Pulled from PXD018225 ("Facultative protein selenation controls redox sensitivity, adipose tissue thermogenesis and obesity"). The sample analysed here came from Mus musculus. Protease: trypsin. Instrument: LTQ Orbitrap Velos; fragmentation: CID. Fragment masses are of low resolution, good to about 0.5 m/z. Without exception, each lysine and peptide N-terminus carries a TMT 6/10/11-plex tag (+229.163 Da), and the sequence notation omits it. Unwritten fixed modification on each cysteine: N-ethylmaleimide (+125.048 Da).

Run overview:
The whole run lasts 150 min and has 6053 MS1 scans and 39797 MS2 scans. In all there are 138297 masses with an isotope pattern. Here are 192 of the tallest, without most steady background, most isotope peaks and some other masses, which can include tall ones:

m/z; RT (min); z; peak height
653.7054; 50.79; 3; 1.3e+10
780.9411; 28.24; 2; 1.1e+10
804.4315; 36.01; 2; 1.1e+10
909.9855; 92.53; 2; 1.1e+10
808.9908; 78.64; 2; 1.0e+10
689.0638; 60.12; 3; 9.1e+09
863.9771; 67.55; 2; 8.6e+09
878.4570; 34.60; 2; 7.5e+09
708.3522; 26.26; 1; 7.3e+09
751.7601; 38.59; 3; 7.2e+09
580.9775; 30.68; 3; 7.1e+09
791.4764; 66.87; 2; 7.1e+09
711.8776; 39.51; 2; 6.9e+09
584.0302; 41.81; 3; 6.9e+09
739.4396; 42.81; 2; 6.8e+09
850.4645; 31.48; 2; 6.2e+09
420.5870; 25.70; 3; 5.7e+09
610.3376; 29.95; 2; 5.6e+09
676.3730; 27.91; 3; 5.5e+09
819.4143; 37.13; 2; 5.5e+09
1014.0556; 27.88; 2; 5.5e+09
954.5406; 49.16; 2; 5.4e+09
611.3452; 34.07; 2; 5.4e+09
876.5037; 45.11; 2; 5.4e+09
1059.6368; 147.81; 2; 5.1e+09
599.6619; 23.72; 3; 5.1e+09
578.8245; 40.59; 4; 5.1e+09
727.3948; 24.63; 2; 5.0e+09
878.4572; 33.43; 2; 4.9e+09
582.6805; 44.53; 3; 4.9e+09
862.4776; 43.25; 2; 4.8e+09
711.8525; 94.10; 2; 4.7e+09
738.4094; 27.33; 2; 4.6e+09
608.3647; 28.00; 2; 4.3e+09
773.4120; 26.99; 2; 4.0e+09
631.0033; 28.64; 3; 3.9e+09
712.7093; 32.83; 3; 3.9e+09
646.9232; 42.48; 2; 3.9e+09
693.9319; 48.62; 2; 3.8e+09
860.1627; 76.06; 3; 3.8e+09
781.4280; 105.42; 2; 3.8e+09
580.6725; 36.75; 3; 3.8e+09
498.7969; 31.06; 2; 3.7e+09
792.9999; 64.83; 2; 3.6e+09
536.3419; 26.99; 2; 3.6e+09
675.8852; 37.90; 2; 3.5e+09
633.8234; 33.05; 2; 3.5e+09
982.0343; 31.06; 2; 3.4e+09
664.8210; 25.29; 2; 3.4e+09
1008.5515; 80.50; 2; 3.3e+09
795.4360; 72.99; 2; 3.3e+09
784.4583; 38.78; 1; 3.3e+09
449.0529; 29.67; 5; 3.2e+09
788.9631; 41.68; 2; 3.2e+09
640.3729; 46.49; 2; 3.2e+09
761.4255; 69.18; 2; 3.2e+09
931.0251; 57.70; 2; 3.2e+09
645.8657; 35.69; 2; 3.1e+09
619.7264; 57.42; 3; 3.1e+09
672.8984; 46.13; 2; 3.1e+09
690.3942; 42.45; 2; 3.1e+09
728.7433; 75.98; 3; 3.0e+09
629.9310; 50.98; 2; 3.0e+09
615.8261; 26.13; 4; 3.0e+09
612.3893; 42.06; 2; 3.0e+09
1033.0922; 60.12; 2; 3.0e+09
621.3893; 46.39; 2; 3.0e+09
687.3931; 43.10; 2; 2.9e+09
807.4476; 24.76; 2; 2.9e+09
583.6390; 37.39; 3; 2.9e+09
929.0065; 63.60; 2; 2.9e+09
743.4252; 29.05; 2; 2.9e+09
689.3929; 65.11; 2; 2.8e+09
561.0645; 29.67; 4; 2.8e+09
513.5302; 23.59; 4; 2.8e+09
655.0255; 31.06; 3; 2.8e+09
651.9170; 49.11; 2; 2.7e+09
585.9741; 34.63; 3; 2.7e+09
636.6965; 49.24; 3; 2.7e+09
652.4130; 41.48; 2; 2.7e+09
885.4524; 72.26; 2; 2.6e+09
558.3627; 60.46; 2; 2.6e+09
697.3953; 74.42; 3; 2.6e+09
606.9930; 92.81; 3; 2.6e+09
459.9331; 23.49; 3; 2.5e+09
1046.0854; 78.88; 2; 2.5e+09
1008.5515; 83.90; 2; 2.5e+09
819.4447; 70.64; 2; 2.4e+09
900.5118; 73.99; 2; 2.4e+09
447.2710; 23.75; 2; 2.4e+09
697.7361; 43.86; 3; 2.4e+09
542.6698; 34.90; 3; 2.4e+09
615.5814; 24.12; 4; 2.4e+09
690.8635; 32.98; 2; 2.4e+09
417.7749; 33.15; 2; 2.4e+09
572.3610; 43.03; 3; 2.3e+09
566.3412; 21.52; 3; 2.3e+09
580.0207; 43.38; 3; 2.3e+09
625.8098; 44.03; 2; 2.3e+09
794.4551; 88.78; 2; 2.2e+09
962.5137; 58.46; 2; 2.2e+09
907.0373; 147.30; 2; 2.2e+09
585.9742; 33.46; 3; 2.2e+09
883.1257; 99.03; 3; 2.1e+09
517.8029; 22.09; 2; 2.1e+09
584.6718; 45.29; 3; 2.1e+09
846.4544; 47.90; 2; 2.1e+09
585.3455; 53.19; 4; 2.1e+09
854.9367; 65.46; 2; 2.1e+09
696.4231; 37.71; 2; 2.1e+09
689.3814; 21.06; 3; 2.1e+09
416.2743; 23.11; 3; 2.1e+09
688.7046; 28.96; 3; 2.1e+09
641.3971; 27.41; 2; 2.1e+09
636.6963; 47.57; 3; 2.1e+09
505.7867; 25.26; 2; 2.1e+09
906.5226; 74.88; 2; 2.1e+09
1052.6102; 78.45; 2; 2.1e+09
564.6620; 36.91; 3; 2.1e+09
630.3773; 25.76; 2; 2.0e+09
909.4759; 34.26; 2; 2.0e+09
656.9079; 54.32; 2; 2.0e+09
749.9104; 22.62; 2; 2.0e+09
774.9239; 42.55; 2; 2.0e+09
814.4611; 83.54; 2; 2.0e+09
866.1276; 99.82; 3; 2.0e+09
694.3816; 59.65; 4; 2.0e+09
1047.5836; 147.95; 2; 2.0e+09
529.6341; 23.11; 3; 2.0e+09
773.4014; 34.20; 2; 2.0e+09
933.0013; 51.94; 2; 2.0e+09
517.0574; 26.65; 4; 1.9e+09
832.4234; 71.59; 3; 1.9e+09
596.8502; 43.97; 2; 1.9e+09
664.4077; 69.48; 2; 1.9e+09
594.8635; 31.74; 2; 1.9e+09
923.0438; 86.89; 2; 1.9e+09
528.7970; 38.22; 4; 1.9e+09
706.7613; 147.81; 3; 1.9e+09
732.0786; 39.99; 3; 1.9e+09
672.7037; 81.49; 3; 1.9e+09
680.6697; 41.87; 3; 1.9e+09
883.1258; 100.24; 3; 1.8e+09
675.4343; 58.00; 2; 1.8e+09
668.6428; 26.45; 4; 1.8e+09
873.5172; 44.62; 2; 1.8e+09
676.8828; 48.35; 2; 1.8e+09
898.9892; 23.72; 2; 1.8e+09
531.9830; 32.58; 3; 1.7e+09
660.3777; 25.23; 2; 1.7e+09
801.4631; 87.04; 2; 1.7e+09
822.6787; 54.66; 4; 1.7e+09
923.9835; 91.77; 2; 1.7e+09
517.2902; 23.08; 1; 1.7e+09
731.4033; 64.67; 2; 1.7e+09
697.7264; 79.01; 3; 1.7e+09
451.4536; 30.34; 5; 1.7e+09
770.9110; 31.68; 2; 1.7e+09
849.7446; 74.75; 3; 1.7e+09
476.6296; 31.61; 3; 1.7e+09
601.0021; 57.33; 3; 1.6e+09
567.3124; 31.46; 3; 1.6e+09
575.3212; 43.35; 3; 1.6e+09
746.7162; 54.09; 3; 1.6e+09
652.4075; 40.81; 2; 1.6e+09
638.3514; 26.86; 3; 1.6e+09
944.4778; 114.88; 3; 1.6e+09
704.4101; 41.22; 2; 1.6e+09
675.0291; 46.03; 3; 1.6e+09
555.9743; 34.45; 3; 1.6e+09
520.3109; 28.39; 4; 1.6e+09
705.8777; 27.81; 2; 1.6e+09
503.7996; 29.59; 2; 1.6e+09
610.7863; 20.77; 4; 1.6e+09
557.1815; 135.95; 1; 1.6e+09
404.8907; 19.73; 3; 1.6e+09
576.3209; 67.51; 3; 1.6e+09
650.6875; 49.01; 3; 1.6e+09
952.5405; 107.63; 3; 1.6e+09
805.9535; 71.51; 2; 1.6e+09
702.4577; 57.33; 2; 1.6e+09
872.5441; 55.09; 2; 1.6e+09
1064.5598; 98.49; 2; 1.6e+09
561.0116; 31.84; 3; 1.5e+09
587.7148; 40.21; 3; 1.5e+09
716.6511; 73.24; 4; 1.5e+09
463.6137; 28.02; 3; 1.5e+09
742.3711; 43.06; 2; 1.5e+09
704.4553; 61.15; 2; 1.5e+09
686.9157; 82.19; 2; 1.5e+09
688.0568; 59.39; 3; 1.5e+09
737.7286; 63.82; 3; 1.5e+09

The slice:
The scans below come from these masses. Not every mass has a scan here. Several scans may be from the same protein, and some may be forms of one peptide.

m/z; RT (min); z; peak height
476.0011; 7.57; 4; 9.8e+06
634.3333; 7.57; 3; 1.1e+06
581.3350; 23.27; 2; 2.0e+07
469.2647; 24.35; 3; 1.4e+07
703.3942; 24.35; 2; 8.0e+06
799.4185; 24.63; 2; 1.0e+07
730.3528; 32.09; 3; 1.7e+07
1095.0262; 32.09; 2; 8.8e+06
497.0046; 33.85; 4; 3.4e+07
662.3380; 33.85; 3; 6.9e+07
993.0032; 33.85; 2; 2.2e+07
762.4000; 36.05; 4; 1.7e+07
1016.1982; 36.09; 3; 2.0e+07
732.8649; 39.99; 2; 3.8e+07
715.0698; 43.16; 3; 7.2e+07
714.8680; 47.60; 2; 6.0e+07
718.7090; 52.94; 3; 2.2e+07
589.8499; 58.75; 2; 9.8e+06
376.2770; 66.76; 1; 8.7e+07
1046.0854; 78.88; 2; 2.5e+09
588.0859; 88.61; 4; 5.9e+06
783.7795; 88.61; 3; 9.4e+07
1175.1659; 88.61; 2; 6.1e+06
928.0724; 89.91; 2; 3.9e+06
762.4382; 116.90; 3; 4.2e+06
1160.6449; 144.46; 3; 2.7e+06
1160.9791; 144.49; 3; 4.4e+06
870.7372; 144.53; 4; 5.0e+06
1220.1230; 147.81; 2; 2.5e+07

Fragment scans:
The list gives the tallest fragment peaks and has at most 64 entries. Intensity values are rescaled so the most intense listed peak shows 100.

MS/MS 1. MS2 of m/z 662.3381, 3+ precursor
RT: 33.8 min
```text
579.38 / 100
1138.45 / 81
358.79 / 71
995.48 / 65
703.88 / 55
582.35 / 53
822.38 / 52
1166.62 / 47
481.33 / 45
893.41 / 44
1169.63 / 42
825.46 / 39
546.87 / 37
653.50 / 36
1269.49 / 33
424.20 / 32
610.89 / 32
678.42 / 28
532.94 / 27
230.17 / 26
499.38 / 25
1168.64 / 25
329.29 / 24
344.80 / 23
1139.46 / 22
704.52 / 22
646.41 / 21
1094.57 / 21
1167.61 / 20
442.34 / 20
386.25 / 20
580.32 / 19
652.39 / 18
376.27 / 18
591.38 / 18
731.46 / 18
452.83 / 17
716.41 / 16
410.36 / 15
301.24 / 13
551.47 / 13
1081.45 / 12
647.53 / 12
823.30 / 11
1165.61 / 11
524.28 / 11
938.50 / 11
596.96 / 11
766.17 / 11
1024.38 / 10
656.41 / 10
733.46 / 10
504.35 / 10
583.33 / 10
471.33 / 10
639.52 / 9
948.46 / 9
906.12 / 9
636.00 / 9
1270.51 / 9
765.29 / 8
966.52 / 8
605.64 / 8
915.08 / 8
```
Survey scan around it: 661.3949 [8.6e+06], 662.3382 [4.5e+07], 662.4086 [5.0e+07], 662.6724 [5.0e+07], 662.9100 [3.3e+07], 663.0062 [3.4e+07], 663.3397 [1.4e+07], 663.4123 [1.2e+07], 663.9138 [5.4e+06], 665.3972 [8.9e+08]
Sequence: VLHHMGGMAGLQSMMR
ID confidence: almost certain
Competing matches: n/a
From: Signal recognition particle subunit SRP54 (Srp54, P14576)
Fragment assignments: 524.28 y4; 652.39 y5; 765.29 y6; 822.38 y7; 893.41 y8; 1024.38 y9; 1081.45 y10; 1138.45 y11; 1269.49 y12; 703.88 y13++; 329.29 b1; 442.34 b2; 579.38 b3; 716.41 b4; 358.79 b4++; 452.83 b6++; 481.33 b7++; 546.87 b8++; 582.35 b9++; 610.89 b10++; 731.46 b12++; 906.12 b15++; 301.24 a1; 551.47 a3; 424.20 b5++ or b2-H2O; 656.41 precursor-H2O+++; 580.32 b3 isotope; 823.30 y7 isotope; 1139.46 y11 isotope; 1270.51 y12 isotope

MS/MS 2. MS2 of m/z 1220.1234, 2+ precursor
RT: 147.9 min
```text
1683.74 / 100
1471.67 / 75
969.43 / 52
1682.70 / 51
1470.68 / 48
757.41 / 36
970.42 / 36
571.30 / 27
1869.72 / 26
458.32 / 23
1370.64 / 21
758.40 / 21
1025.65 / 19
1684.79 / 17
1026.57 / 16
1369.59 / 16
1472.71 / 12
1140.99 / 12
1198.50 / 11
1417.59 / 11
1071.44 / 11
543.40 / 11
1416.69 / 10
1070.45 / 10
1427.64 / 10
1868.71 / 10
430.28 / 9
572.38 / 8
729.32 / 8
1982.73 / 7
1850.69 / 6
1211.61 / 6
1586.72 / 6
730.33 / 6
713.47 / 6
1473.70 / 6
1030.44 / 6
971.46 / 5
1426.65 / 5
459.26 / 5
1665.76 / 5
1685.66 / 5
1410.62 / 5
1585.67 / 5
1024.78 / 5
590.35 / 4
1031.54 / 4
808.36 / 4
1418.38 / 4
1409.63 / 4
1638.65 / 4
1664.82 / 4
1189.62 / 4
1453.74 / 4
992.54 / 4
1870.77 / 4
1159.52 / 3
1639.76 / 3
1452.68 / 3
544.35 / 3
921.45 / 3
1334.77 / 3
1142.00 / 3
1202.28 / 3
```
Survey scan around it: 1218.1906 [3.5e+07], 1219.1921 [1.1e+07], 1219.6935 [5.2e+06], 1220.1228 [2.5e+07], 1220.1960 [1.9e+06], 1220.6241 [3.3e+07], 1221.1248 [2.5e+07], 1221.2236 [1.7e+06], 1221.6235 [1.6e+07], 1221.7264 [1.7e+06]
Sequence: CIWPDTPLECIVSLGTGR
ID confidence: almost certain
Competing matches: n/a
From: Calcium-independent phospholipase A2-gamma (Pnpla8, Q8K1N1)
Fragment assignments: 590.35 y6; 1030.44 y9; 1159.52 y10; 1369.59 y12; 1470.68 y13; 1585.67 y14; 1682.70 y15; 1868.71 y16; 458.32 b1; 571.30 b2; 757.41 b3; 969.43 b5; 1070.45 b6; 1409.63 b9; 1452.68 y13-H2O; 1453.74 y13-NH3; 1664.82 y15-H2O; 1665.76 y15-NH3; 430.28 a1; 543.40 a2; 729.32 a3; 459.26 b1 isotope; 572.38 b2 isotope; 758.40 b3 isotope; 970.42 b5 isotope; 1031.54 y9 isotope

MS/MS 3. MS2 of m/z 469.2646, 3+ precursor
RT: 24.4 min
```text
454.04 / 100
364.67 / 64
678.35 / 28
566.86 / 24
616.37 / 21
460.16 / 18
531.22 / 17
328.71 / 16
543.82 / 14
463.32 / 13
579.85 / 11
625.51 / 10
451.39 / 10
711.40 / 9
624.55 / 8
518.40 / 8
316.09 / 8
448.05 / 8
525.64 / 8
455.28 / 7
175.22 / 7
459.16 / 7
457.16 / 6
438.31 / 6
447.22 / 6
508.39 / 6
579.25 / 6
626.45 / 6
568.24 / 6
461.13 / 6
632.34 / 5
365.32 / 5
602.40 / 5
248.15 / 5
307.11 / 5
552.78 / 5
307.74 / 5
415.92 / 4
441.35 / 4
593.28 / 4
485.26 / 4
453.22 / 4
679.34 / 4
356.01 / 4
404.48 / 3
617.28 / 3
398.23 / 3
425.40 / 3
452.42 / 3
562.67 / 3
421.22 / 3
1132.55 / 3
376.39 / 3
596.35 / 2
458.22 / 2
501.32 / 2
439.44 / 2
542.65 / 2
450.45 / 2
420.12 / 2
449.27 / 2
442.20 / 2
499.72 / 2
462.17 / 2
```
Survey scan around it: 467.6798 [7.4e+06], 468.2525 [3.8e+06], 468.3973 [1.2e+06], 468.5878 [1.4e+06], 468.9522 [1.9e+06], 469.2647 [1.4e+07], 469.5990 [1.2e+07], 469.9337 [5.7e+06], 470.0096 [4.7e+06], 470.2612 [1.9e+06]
Sequence: RLNDFAS(+27.99)AVR
ID confidence: highly likely
Competing matches: n/a
From: Cytochrome c oxidase subunit 5A, mitochondrial (Cox5a, P12787)
Fragment assignments: 175.22 y1; 460.16 y4; 678.35 y6; 454.04 y8++; 364.67 b4++; 438.31 b5++; 1132.55 b8; 566.86 b8++; 616.37 b9++; 596.35 b3-NH3; 711.40 b4-NH3; 531.22 y5 or b7++; 463.32 precursor-H2O+++; 461.13 y4 isotope; 679.34 y6 isotope

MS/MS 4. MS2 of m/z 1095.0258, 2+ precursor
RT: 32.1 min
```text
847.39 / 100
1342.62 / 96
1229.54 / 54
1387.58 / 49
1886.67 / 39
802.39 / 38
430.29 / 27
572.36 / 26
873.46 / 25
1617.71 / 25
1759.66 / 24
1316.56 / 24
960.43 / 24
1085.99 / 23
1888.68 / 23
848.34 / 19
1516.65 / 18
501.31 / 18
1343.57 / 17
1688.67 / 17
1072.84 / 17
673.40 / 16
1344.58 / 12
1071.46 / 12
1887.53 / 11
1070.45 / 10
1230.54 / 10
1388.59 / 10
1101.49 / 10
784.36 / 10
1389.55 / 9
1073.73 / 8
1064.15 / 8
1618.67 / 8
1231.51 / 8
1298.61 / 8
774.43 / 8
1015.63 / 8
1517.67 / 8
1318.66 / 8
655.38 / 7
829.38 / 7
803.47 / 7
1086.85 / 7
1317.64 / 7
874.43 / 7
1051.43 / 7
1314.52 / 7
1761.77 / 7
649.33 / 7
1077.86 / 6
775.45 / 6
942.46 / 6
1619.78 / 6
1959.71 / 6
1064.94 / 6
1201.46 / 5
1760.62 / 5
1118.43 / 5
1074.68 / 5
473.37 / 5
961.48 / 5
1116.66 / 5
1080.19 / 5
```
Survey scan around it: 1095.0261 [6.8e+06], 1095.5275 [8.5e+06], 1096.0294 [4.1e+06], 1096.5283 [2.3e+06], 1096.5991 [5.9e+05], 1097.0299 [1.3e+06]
Sequence: AEAATEACQLPTSSGDAGR
ID confidence: almost certain
Competing matches: n/a
From: DCN1-like protein 3 (Dcun1d3, Q8K0V2)
Fragment assignments: 649.33 y7; 847.39 y9; 960.43 y10; 1316.56 y12; 1387.58 y13; 1516.65 y14; 1617.71 y15; 1688.67 y16; 1759.66 y17; 1888.68 y18; 430.29 b2; 501.31 b3; 572.36 b4; 673.40 b5; 802.39 b6; 873.46 b7; 1101.49 b8; 1229.54 b9; 1342.62 b10; 1886.67 b16; 829.38 y9-H2O; 942.46 y10-H2O; 1070.45 y11-H2O; 1071.46 y11-NH3; 1298.61 y12-H2O; 655.38 b5-H2O; 784.36 b6-H2O; 473.37 a3; 774.43 a6; 1201.46 a9; 1085.99 precursor-H2O++; 803.47 b6 isotope; 848.34 y9 isotope; 874.43 b7 isotope; 961.48 y10 isotope; 1230.54 b9 isotope; 1317.64 y12 isotope; 1343.57 b10 isotope; 1388.59 y13 isotope; 1517.67 y14 isotope; 1618.67 y15 isotope; 1760.62 y17 isotope; 1887.53 b16 isotope

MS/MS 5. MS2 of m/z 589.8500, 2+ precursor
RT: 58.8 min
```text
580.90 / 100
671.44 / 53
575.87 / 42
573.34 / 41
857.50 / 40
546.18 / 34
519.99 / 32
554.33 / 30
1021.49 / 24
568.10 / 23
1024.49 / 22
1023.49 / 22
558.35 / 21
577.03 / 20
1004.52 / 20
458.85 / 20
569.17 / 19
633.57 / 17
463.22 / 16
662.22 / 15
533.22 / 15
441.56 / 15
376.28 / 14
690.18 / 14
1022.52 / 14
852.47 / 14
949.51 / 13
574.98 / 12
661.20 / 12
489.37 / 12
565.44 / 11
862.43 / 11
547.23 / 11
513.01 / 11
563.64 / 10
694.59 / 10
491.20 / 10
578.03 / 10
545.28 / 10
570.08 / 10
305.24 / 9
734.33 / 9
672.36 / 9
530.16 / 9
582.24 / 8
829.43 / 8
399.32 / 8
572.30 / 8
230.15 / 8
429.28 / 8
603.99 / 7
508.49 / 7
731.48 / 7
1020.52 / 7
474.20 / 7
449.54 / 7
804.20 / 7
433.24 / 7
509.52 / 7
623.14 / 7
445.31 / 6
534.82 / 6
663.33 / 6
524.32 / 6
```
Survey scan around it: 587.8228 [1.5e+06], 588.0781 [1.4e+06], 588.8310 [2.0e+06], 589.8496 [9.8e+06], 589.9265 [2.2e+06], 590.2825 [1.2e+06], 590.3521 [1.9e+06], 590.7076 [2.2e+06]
Sequence: SQLLWFR
ID confidence: almost certain
Competing matches: n/a
From: N-acetylglucosaminyl-phosphatidylinositol de-N-acetylase (Pigl, Q5SX19)
Fragment assignments: 508.49 y3; 734.33 y5; 862.43 y6; 445.31 b2; 558.35 b3; 671.44 b4; 857.50 b5; 1004.52 b6; 305.24 y2-NH3; 491.20 y3-NH3; 530.16 a3; 829.43 a5; 580.90 precursor-H2O++; 672.36 b4 isotope

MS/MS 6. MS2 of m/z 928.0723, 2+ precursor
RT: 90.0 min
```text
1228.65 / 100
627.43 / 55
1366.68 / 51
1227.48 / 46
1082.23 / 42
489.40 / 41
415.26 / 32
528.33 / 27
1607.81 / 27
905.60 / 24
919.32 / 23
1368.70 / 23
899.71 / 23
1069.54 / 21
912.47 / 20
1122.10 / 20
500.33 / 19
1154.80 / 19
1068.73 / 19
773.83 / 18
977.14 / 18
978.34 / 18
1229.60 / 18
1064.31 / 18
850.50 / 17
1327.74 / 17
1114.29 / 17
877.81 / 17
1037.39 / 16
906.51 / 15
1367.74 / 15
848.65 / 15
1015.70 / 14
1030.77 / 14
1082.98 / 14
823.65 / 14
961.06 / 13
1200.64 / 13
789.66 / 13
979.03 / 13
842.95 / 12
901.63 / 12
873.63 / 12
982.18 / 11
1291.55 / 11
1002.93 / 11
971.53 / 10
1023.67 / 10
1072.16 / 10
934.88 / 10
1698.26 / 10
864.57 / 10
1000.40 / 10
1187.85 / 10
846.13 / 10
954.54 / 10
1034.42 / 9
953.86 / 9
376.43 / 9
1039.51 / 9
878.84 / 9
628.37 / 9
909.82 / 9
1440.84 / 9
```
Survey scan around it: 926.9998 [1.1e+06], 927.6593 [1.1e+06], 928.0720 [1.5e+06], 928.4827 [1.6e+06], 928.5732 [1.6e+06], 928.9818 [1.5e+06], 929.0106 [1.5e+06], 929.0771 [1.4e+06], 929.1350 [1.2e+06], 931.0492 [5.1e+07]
Sequence: GQIVPTELAIDLK
ID confidence: almost certain
Competing matches: n/a
From: BLOC-2 complex member HPS3 (Hps3, Q91VB4)
Fragment assignments: 489.40 y2; 901.63 y6; 1030.77 y7; 1228.65 y9; 1327.74 y10; 1440.84 y11; 415.26 b2; 528.33 b3; 627.43 b4; 954.54 b7; 1366.68 b11; 500.33 a3; 919.32 precursor-H2O++; 628.37 b4 isotope; 1229.60 y9 isotope; 1367.74 b11 isotope

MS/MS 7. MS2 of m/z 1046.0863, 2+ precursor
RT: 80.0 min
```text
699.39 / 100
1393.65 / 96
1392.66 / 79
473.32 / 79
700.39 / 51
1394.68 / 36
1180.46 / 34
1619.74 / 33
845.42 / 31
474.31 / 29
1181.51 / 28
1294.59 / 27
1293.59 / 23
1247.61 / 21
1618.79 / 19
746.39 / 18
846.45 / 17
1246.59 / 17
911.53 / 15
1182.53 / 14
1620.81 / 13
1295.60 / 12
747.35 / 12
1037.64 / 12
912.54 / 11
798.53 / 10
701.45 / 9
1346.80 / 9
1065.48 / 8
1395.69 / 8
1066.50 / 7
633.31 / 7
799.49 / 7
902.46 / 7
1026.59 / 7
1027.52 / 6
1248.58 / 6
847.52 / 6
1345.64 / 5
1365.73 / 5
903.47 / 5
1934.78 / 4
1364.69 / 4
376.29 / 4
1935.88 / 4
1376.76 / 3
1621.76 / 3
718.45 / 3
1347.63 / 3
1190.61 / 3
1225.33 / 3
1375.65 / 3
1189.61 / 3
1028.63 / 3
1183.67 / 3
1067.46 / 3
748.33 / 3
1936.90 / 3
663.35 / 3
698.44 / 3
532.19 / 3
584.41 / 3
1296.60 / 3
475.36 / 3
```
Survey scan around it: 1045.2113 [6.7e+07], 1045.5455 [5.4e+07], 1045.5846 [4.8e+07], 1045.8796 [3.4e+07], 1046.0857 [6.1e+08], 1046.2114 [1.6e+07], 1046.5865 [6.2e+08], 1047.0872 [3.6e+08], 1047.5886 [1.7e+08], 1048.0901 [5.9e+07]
Sequence: GMNTLVGYDLVPEPK
ID confidence: almost certain
Competing matches: n/a
From: Cytochrome c oxidase subunit 5A, mitochondrial (Cox5a, P12787)
Fragment assignments: 376.29 y1; 473.32 y2; 699.39 y4; 798.53 y5; 911.53 y6; 1026.59 y7; 1189.61 y8; 1246.59 y9; 1345.64 y10; 532.19 b3; 633.31 b4; 746.39 b5; 845.42 b6; 902.46 b7; 1065.48 b8; 1180.46 b9; 1293.59 b10; 1392.66 b11; 1618.79 b13; 584.41 y3-H2O; 1375.65 b11-NH3; 718.45 a5; 1364.69 a11; 474.31 y2 isotope; 700.39 y4 isotope; 799.49 y5 isotope; 846.45 b6 isotope; 903.47 b7 isotope; 912.54 y6 isotope; 1066.50 b8 isotope; 1181.51 b9 isotope; 1376.76 b11-NH3 isotope

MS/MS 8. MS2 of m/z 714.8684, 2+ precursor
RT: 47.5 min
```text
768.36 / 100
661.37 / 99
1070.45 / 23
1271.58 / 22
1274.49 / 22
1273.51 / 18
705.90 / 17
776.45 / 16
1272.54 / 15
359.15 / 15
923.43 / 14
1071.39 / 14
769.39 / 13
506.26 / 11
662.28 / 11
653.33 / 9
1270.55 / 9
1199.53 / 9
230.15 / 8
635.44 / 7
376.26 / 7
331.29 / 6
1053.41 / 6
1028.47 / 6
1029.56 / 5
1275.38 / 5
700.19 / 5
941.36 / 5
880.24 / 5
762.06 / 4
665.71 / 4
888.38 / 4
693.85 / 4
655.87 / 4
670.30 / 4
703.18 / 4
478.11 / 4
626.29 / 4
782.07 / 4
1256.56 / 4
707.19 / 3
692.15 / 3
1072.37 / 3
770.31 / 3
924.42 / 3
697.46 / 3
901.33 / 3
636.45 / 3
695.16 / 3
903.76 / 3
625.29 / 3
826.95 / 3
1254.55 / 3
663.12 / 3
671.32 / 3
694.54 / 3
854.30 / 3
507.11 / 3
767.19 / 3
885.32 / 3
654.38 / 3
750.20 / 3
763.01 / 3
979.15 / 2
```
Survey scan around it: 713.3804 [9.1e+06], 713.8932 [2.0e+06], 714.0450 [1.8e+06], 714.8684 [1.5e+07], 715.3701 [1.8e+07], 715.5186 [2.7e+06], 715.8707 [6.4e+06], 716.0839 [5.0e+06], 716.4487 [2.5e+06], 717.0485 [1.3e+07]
Sequence: EFFDGCK
ID confidence: almost certain
Competing matches: n/a
From: DCN1-like protein 3 (Dcun1d3, Q8K0V2)
Fragment assignments: 376.26 y1; 661.37 y3; 776.45 y4; 923.43 y5; 1070.45 y6; 359.15 b1; 506.26 b2; 653.33 b3; 768.36 b4; 1053.41 b6; 635.44 b3-H2O; 331.29 a1; 625.29 a3; 705.90 precursor-H2O++; 507.11 b2 isotope; 636.45 b3-H2O isotope; 654.38 b3 isotope; 662.28 y3 isotope; 769.39 b4 isotope; 924.42 y5 isotope; 1071.39 y6 isotope

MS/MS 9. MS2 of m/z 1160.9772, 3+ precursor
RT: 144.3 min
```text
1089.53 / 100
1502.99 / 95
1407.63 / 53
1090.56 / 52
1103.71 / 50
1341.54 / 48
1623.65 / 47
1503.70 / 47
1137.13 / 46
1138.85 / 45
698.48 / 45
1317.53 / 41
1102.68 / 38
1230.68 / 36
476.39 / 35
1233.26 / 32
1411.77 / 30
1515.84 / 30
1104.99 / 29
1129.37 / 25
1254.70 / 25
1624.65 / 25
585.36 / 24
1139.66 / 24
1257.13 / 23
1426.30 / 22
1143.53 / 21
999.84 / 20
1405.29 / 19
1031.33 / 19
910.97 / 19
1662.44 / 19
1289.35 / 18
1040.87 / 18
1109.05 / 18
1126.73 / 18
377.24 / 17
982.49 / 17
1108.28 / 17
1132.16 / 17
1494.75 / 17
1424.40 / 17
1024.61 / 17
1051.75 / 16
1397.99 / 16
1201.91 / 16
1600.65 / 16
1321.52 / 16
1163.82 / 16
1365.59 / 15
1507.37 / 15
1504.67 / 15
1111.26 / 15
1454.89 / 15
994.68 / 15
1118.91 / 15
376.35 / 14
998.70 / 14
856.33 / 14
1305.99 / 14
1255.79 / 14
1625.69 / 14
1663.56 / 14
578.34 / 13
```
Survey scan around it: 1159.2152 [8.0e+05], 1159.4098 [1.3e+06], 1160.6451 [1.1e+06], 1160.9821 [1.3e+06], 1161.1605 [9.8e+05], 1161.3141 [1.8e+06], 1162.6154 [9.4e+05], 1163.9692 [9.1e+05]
Sequence: FVPIIGLAMPLSGKDEENGAISDFSGK isolated at M+1
ID confidence: less likely
Competing matches: FVPIIGLAMPLSGKDEEN(+0.98)GAISDFSGK (less likely)
A deamidated peptide is hard to tell from a heavier isotope of the unmodified one.
From: Sacsin (Sacs, Q9JLC8), if the peptide is right
Fragment assignments, taking the likeliest candidate: 376.35 y1; 982.49 y7; 1341.54 y22++; 1397.99 y23++; 1502.99 y25++; 377.24 b1; 476.39 b2; 999.84 b15++; 1407.63 b23++

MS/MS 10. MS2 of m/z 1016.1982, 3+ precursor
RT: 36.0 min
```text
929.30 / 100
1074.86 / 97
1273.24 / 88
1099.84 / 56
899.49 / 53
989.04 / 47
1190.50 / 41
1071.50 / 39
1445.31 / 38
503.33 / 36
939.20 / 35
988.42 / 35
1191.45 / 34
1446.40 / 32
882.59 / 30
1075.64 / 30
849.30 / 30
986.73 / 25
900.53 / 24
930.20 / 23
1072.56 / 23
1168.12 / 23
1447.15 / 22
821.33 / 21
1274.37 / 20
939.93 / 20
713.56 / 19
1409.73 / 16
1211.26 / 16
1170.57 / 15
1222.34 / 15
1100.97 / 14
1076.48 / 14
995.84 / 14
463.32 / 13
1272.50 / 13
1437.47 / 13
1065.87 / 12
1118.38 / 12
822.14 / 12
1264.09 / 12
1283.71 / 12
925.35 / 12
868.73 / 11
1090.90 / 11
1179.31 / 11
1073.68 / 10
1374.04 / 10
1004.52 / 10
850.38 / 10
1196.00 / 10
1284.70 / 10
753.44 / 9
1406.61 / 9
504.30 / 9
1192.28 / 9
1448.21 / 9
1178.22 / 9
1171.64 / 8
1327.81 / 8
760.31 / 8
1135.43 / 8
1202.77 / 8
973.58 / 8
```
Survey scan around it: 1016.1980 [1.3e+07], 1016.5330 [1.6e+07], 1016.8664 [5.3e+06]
Sequence: ASDTSSAPEDSEKLVGDSVSYSK
ID confidence: almost certain
Competing matches: n/a
From: Sodium-dependent phosphate transporter 2 (Slc20a2, Q80UP8)
Fragment assignments: 463.32 y2; 713.56 y4; 899.49 y6; 1071.50 y8; 1170.57 y9; 1283.71 y10; 929.30 y13++; 986.73 y14++; 1099.84 y16++; 1135.43 y17++; 1222.34 y19++; 1272.50 y20++; 1374.04 y22++; 503.33 b3; 849.30 b7; 1190.50 b10; 1406.61 b12; 882.59 b13++; 939.20 b14++; 988.42 b15++; 1074.86 b17++; 1118.38 b18++; 1211.26 b20++; 760.31 b6-H2O; 821.33 y11++ or a7; 504.30 b3 isotope; 850.38 b7 isotope; 900.53 y6 isotope; 1072.56 y8 isotope; 1171.64 y9 isotope; 1191.45 b10 isotope; 1284.70 y10 isotope

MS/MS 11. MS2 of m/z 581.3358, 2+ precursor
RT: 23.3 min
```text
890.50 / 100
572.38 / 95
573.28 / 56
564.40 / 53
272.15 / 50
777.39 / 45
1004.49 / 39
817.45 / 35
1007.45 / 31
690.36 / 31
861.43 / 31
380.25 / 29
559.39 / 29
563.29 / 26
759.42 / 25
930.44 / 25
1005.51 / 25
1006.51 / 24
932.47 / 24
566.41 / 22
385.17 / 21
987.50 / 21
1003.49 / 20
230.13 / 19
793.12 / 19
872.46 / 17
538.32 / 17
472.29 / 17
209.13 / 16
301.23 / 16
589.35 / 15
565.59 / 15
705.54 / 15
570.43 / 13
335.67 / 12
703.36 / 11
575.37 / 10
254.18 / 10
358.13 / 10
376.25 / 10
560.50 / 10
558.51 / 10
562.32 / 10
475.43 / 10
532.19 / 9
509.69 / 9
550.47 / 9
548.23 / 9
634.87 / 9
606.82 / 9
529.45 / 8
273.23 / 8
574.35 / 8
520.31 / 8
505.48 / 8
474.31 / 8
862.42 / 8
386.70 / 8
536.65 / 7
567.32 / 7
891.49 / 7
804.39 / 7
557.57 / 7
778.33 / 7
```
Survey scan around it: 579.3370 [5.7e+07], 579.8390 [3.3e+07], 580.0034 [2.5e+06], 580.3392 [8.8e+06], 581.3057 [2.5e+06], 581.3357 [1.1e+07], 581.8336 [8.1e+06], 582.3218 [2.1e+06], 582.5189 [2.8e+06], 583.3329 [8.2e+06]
Sequence: AGTNPFIGR
ID confidence: almost certain
Competing matches: n/a
From: SPARC-related modular calcium-binding protein 1 (Smoc1, Q8BLY1)
Fragment assignments: 589.35 y5; 703.36 y6; 804.39 y7; 861.43 y8; 301.23 b1; 358.13 b2; 817.45 b6; 930.44 b7; 987.50 b8; 474.31 y4-H2O; 572.38 precursor-H2O++; 862.42 y8 isotope

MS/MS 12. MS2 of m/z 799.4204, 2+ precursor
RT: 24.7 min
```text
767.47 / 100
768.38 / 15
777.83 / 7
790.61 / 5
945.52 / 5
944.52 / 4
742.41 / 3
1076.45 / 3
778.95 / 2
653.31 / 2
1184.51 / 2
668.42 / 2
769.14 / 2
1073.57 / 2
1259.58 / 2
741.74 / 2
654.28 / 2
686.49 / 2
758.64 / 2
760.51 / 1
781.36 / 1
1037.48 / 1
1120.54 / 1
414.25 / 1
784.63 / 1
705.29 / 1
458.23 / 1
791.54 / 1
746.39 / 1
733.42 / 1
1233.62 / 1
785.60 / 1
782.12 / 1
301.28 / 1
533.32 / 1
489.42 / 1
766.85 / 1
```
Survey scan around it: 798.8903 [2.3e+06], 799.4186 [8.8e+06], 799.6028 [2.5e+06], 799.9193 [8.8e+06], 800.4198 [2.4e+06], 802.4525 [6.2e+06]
Sequence: AIFGSQNEM(+15.99)VTR
ID confidence: more likely than not
Competing matches: n/a
From: Calcium-independent phospholipase A2-gamma (Pnpla8, Q8K1N1), if the peptide is right
Fragment assignments: 1184.51 y10; 1076.45 b8; 790.61 precursor-H2O++

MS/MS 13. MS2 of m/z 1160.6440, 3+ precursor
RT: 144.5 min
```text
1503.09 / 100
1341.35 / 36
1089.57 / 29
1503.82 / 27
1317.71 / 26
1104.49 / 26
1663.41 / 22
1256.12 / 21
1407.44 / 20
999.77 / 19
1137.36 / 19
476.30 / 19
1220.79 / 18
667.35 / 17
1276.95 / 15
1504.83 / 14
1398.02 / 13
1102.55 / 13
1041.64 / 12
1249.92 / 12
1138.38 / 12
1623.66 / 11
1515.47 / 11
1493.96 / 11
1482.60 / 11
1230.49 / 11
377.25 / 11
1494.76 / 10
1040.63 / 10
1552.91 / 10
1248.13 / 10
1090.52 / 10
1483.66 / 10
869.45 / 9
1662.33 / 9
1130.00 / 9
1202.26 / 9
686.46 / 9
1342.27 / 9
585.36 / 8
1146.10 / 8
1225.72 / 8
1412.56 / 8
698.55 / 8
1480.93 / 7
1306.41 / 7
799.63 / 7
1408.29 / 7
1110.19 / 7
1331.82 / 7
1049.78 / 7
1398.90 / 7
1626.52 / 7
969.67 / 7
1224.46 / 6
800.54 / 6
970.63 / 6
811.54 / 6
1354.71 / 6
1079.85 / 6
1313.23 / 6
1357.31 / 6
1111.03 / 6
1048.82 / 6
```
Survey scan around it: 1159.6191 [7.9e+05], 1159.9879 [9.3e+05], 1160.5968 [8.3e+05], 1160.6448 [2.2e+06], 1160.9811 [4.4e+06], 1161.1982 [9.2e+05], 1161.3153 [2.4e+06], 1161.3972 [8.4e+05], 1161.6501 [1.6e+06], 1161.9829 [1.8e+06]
Sequence: FVPIIGLAMPLSGKDEENGAISDFSGK
ID confidence: almost certain
Competing matches: n/a
From: Sacsin (Sacs, Q9JLC8)
Fragment assignments: 667.35 y4; 869.45 y6; 1224.46 y10; 1482.60 y12; 1220.79 y19++; 1256.12 y20++; 1341.35 y22++; 1398.02 y23++; 1503.09 y25++; 377.25 b1; 476.30 b2; 686.46 b4; 969.67 b7; 1040.63 b8; 999.77 b15++; 1249.92 b20++; 1306.41 b21++; 1407.44 b23++; 1480.93 b24++; 1146.10 y18-H2O++; 1493.96 y25-H2O++; 1515.47 b25-H2O++; 1483.66 y12 isotope

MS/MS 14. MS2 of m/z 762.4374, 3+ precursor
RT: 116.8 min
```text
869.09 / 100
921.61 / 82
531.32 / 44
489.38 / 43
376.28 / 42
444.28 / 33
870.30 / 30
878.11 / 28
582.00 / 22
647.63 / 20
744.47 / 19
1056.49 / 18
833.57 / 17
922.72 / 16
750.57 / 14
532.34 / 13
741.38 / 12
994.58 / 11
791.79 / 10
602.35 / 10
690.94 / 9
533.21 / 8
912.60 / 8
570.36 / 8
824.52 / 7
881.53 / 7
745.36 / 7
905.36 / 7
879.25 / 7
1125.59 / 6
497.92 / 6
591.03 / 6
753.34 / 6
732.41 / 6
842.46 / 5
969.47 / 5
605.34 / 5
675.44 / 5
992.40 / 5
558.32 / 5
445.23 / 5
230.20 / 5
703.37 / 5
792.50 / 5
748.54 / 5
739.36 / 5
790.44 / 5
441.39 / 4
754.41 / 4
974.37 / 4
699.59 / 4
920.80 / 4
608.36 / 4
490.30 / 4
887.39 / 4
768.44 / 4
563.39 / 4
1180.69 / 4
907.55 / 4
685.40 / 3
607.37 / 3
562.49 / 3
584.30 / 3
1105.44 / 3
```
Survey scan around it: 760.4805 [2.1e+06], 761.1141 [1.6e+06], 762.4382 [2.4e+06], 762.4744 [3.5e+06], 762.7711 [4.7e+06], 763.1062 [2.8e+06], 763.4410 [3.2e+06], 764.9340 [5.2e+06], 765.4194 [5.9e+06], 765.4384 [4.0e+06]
Sequence: SLQPLLISVLSDSTASPTAR
ID confidence: almost certain
Competing matches: n/a
From: Interferon-related developmental regulator 2 (Ifrd2, Q9D8U0)
Fragment assignments: 444.28 y4; 531.32 y5; 602.35 y6; 703.37 y7; 790.44 y8; 905.36 y9; 992.40 y10; 1105.44 y11; 558.32 b3; 768.44 b5; 881.53 b6; 994.58 b7; 1180.69 b9; 647.63 b10++; 690.94 b11++; 748.54 b12++; 791.79 b13++; 878.11 b15++; 921.61 b16++; 1056.49 b19++; 584.30 y6-H2O; 685.40 y7-H2O; 887.39 y9-H2O; 833.57 b14-H2O++; 869.09 b15-H2O++; 750.57 b5-H2O or y15-H2O++; 445.23 y4 isotope; 532.34 y5 isotope

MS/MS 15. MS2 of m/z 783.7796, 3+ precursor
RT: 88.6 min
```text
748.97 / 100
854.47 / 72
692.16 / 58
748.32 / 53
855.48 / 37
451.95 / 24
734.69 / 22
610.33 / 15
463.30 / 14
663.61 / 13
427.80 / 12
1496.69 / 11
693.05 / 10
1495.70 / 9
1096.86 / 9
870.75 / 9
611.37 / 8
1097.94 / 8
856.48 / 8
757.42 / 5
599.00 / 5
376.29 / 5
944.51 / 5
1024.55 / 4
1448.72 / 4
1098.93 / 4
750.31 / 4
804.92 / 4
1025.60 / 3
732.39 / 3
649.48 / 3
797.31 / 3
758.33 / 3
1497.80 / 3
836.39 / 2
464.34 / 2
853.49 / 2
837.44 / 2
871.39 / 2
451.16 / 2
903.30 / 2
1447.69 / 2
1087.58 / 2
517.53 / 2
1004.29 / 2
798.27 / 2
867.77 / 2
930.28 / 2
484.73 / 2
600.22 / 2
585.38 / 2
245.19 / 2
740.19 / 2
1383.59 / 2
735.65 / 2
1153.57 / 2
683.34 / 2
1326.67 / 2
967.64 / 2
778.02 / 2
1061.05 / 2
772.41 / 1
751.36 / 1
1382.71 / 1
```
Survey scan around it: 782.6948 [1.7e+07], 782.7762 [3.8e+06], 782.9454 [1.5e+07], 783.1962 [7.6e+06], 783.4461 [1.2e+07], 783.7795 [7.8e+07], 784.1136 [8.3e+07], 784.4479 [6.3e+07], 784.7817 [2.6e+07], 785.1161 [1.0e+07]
Sequence: LKSDMYEGLPFFSK
ID confidence: almost certain
Competing matches: n/a
From: Calcium-independent phospholipase A2-gamma (Pnpla8, Q8K1N1)
Fragment assignments: 376.29 y1; 463.30 y2; 610.33 y3; 757.42 y4; 854.47 y5; 427.80 y5++; 1024.55 y7; 1153.57 y8; 1447.69 y10; 1004.29 y13++; 451.95 b4++; 517.53 b5++; 599.00 b6++; 663.61 b7++; 1382.71 b8; 692.16 b8++; 1495.70 b9; 748.32 b9++; 870.75 b11++; 836.39 y5-H2O; 464.34 y2 isotope; 758.33 y4 isotope; 855.48 y5 isotope; 1025.60 y7 isotope; 1496.69 b9 isotope

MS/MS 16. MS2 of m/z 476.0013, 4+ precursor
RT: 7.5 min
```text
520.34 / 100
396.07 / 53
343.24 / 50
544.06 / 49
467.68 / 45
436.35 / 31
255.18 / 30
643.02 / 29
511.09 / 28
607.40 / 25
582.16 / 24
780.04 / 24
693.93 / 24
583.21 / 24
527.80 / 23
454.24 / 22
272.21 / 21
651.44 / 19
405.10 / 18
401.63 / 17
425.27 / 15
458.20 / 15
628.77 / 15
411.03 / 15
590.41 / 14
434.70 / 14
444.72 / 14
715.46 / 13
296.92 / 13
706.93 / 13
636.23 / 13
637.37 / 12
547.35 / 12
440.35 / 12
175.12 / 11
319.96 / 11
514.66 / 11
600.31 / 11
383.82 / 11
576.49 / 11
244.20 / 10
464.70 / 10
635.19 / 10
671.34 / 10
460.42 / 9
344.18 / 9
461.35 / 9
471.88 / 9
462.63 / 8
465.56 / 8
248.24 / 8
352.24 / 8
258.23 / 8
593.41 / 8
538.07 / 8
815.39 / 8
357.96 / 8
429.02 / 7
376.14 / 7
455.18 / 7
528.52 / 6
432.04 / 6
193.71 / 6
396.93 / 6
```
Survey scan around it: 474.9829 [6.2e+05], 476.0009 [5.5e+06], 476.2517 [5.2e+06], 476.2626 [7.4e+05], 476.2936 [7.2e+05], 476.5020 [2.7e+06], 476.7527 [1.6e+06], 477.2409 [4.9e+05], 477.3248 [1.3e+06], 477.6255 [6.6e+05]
Sequence: REHRPPCAQEAPR
ID confidence: almost certain
Competing matches: n/a
From: Sequestosome-1 (Sqstm1, Q64337)
Fragment assignments: 175.12 y1; 272.21 y2; 343.24 y3; 600.31 y5; 671.34 y6; 547.35 y9++; 693.93 y11++; 193.71 b1++; 258.23 b2++; 651.44 b8++; 715.46 b9++; 780.04 b10++; 520.34 b10+++; 815.39 b11++; 544.06 b11+++; 255.18 y2-NH3; 454.24 y4-H2O

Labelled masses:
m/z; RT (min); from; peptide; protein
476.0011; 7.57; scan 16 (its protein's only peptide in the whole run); REHRPPCAQEAPR; Sqstm1 (rests on one peptide)
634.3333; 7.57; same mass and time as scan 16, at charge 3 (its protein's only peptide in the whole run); REHRPPCAQEAPR; Sqstm1 (rests on one peptide)
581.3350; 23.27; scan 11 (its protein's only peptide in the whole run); AGTNPFIGR; Smoc1 (rests on one peptide)
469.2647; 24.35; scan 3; RLNDFAS(+27.99)AVR; Cox5a
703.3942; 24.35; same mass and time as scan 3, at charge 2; RLNDFAS(+27.99)AVR; Cox5a
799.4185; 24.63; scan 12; AIFGSQNEM(+15.99)VTR (uncertain); Pnpla8, if the peptide is right
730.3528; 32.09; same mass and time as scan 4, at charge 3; AEAATEACQLPTSSGDAGR; Dcun1d3
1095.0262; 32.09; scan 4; AEAATEACQLPTSSGDAGR; Dcun1d3
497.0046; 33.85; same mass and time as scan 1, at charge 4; VLHHMGGMAGLQSMMR; Srp54
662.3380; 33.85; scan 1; VLHHMGGMAGLQSMMR; Srp54
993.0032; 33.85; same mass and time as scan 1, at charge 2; VLHHMGGMAGLQSMMR; Srp54
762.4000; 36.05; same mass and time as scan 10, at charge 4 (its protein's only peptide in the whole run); ASDTSSAPEDSEKLVGDSVSYSK; Slc20a2 (rests on one peptide)
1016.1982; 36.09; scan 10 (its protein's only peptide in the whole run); ASDTSSAPEDSEKLVGDSVSYSK; Slc20a2 (rests on one peptide)
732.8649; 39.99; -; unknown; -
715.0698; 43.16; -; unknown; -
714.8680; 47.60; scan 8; EFFDGCK; Dcun1d3
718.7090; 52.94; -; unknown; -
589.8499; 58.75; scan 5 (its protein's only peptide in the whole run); SQLLWFR; Pigl (rests on one peptide)
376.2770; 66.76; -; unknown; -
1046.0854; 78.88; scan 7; GMNTLVGYDLVPEPK; Cox5a
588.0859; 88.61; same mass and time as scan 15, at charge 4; LKSDMYEGLPFFSK; Pnpla8
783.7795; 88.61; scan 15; LKSDMYEGLPFFSK; Pnpla8
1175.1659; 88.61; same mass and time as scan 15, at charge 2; LKSDMYEGLPFFSK; Pnpla8
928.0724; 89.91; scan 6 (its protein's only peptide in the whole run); GQIVPTELAIDLK; Hps3 (rests on one peptide)
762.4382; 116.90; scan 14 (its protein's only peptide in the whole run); SLQPLLISVLSDSTASPTAR; Ifrd2 (rests on one peptide)
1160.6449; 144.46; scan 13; FVPIIGLAMPLSGKDEENGAISDFSGK; Sacs
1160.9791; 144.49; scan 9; FVPIIGLAMPLSGKDEENGAISDFSGK isolated at M+1 (only a guess); Sacs, if the peptide is right
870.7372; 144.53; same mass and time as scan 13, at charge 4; FVPIIGLAMPLSGKDEENGAISDFSGK; Sacs
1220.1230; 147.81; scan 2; CIWPDTPLECIVSLGTGR; Pnpla8

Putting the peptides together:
- Scans 2 and 15: 2 peptides of Calcium-independent phospholipase A2-gamma (Pnpla8, Q8K1N1). These scans cover residues 639-656 and 762-775 of its 776 residues. Scan 12 may belong here too.
- Scans 3 and 7: 2 peptides of Cytochrome c oxidase subunit 5A, mitochondrial (Cox5a, P12787). These scans cover residues 69-83 and 94-103 of its 146 residues.
- Scans 4 and 8: 2 peptides of DCN1-like protein 3 (Dcun1d3, Q8K0V2). These scans cover residues 59-77 and 146-152 of its 304 residues.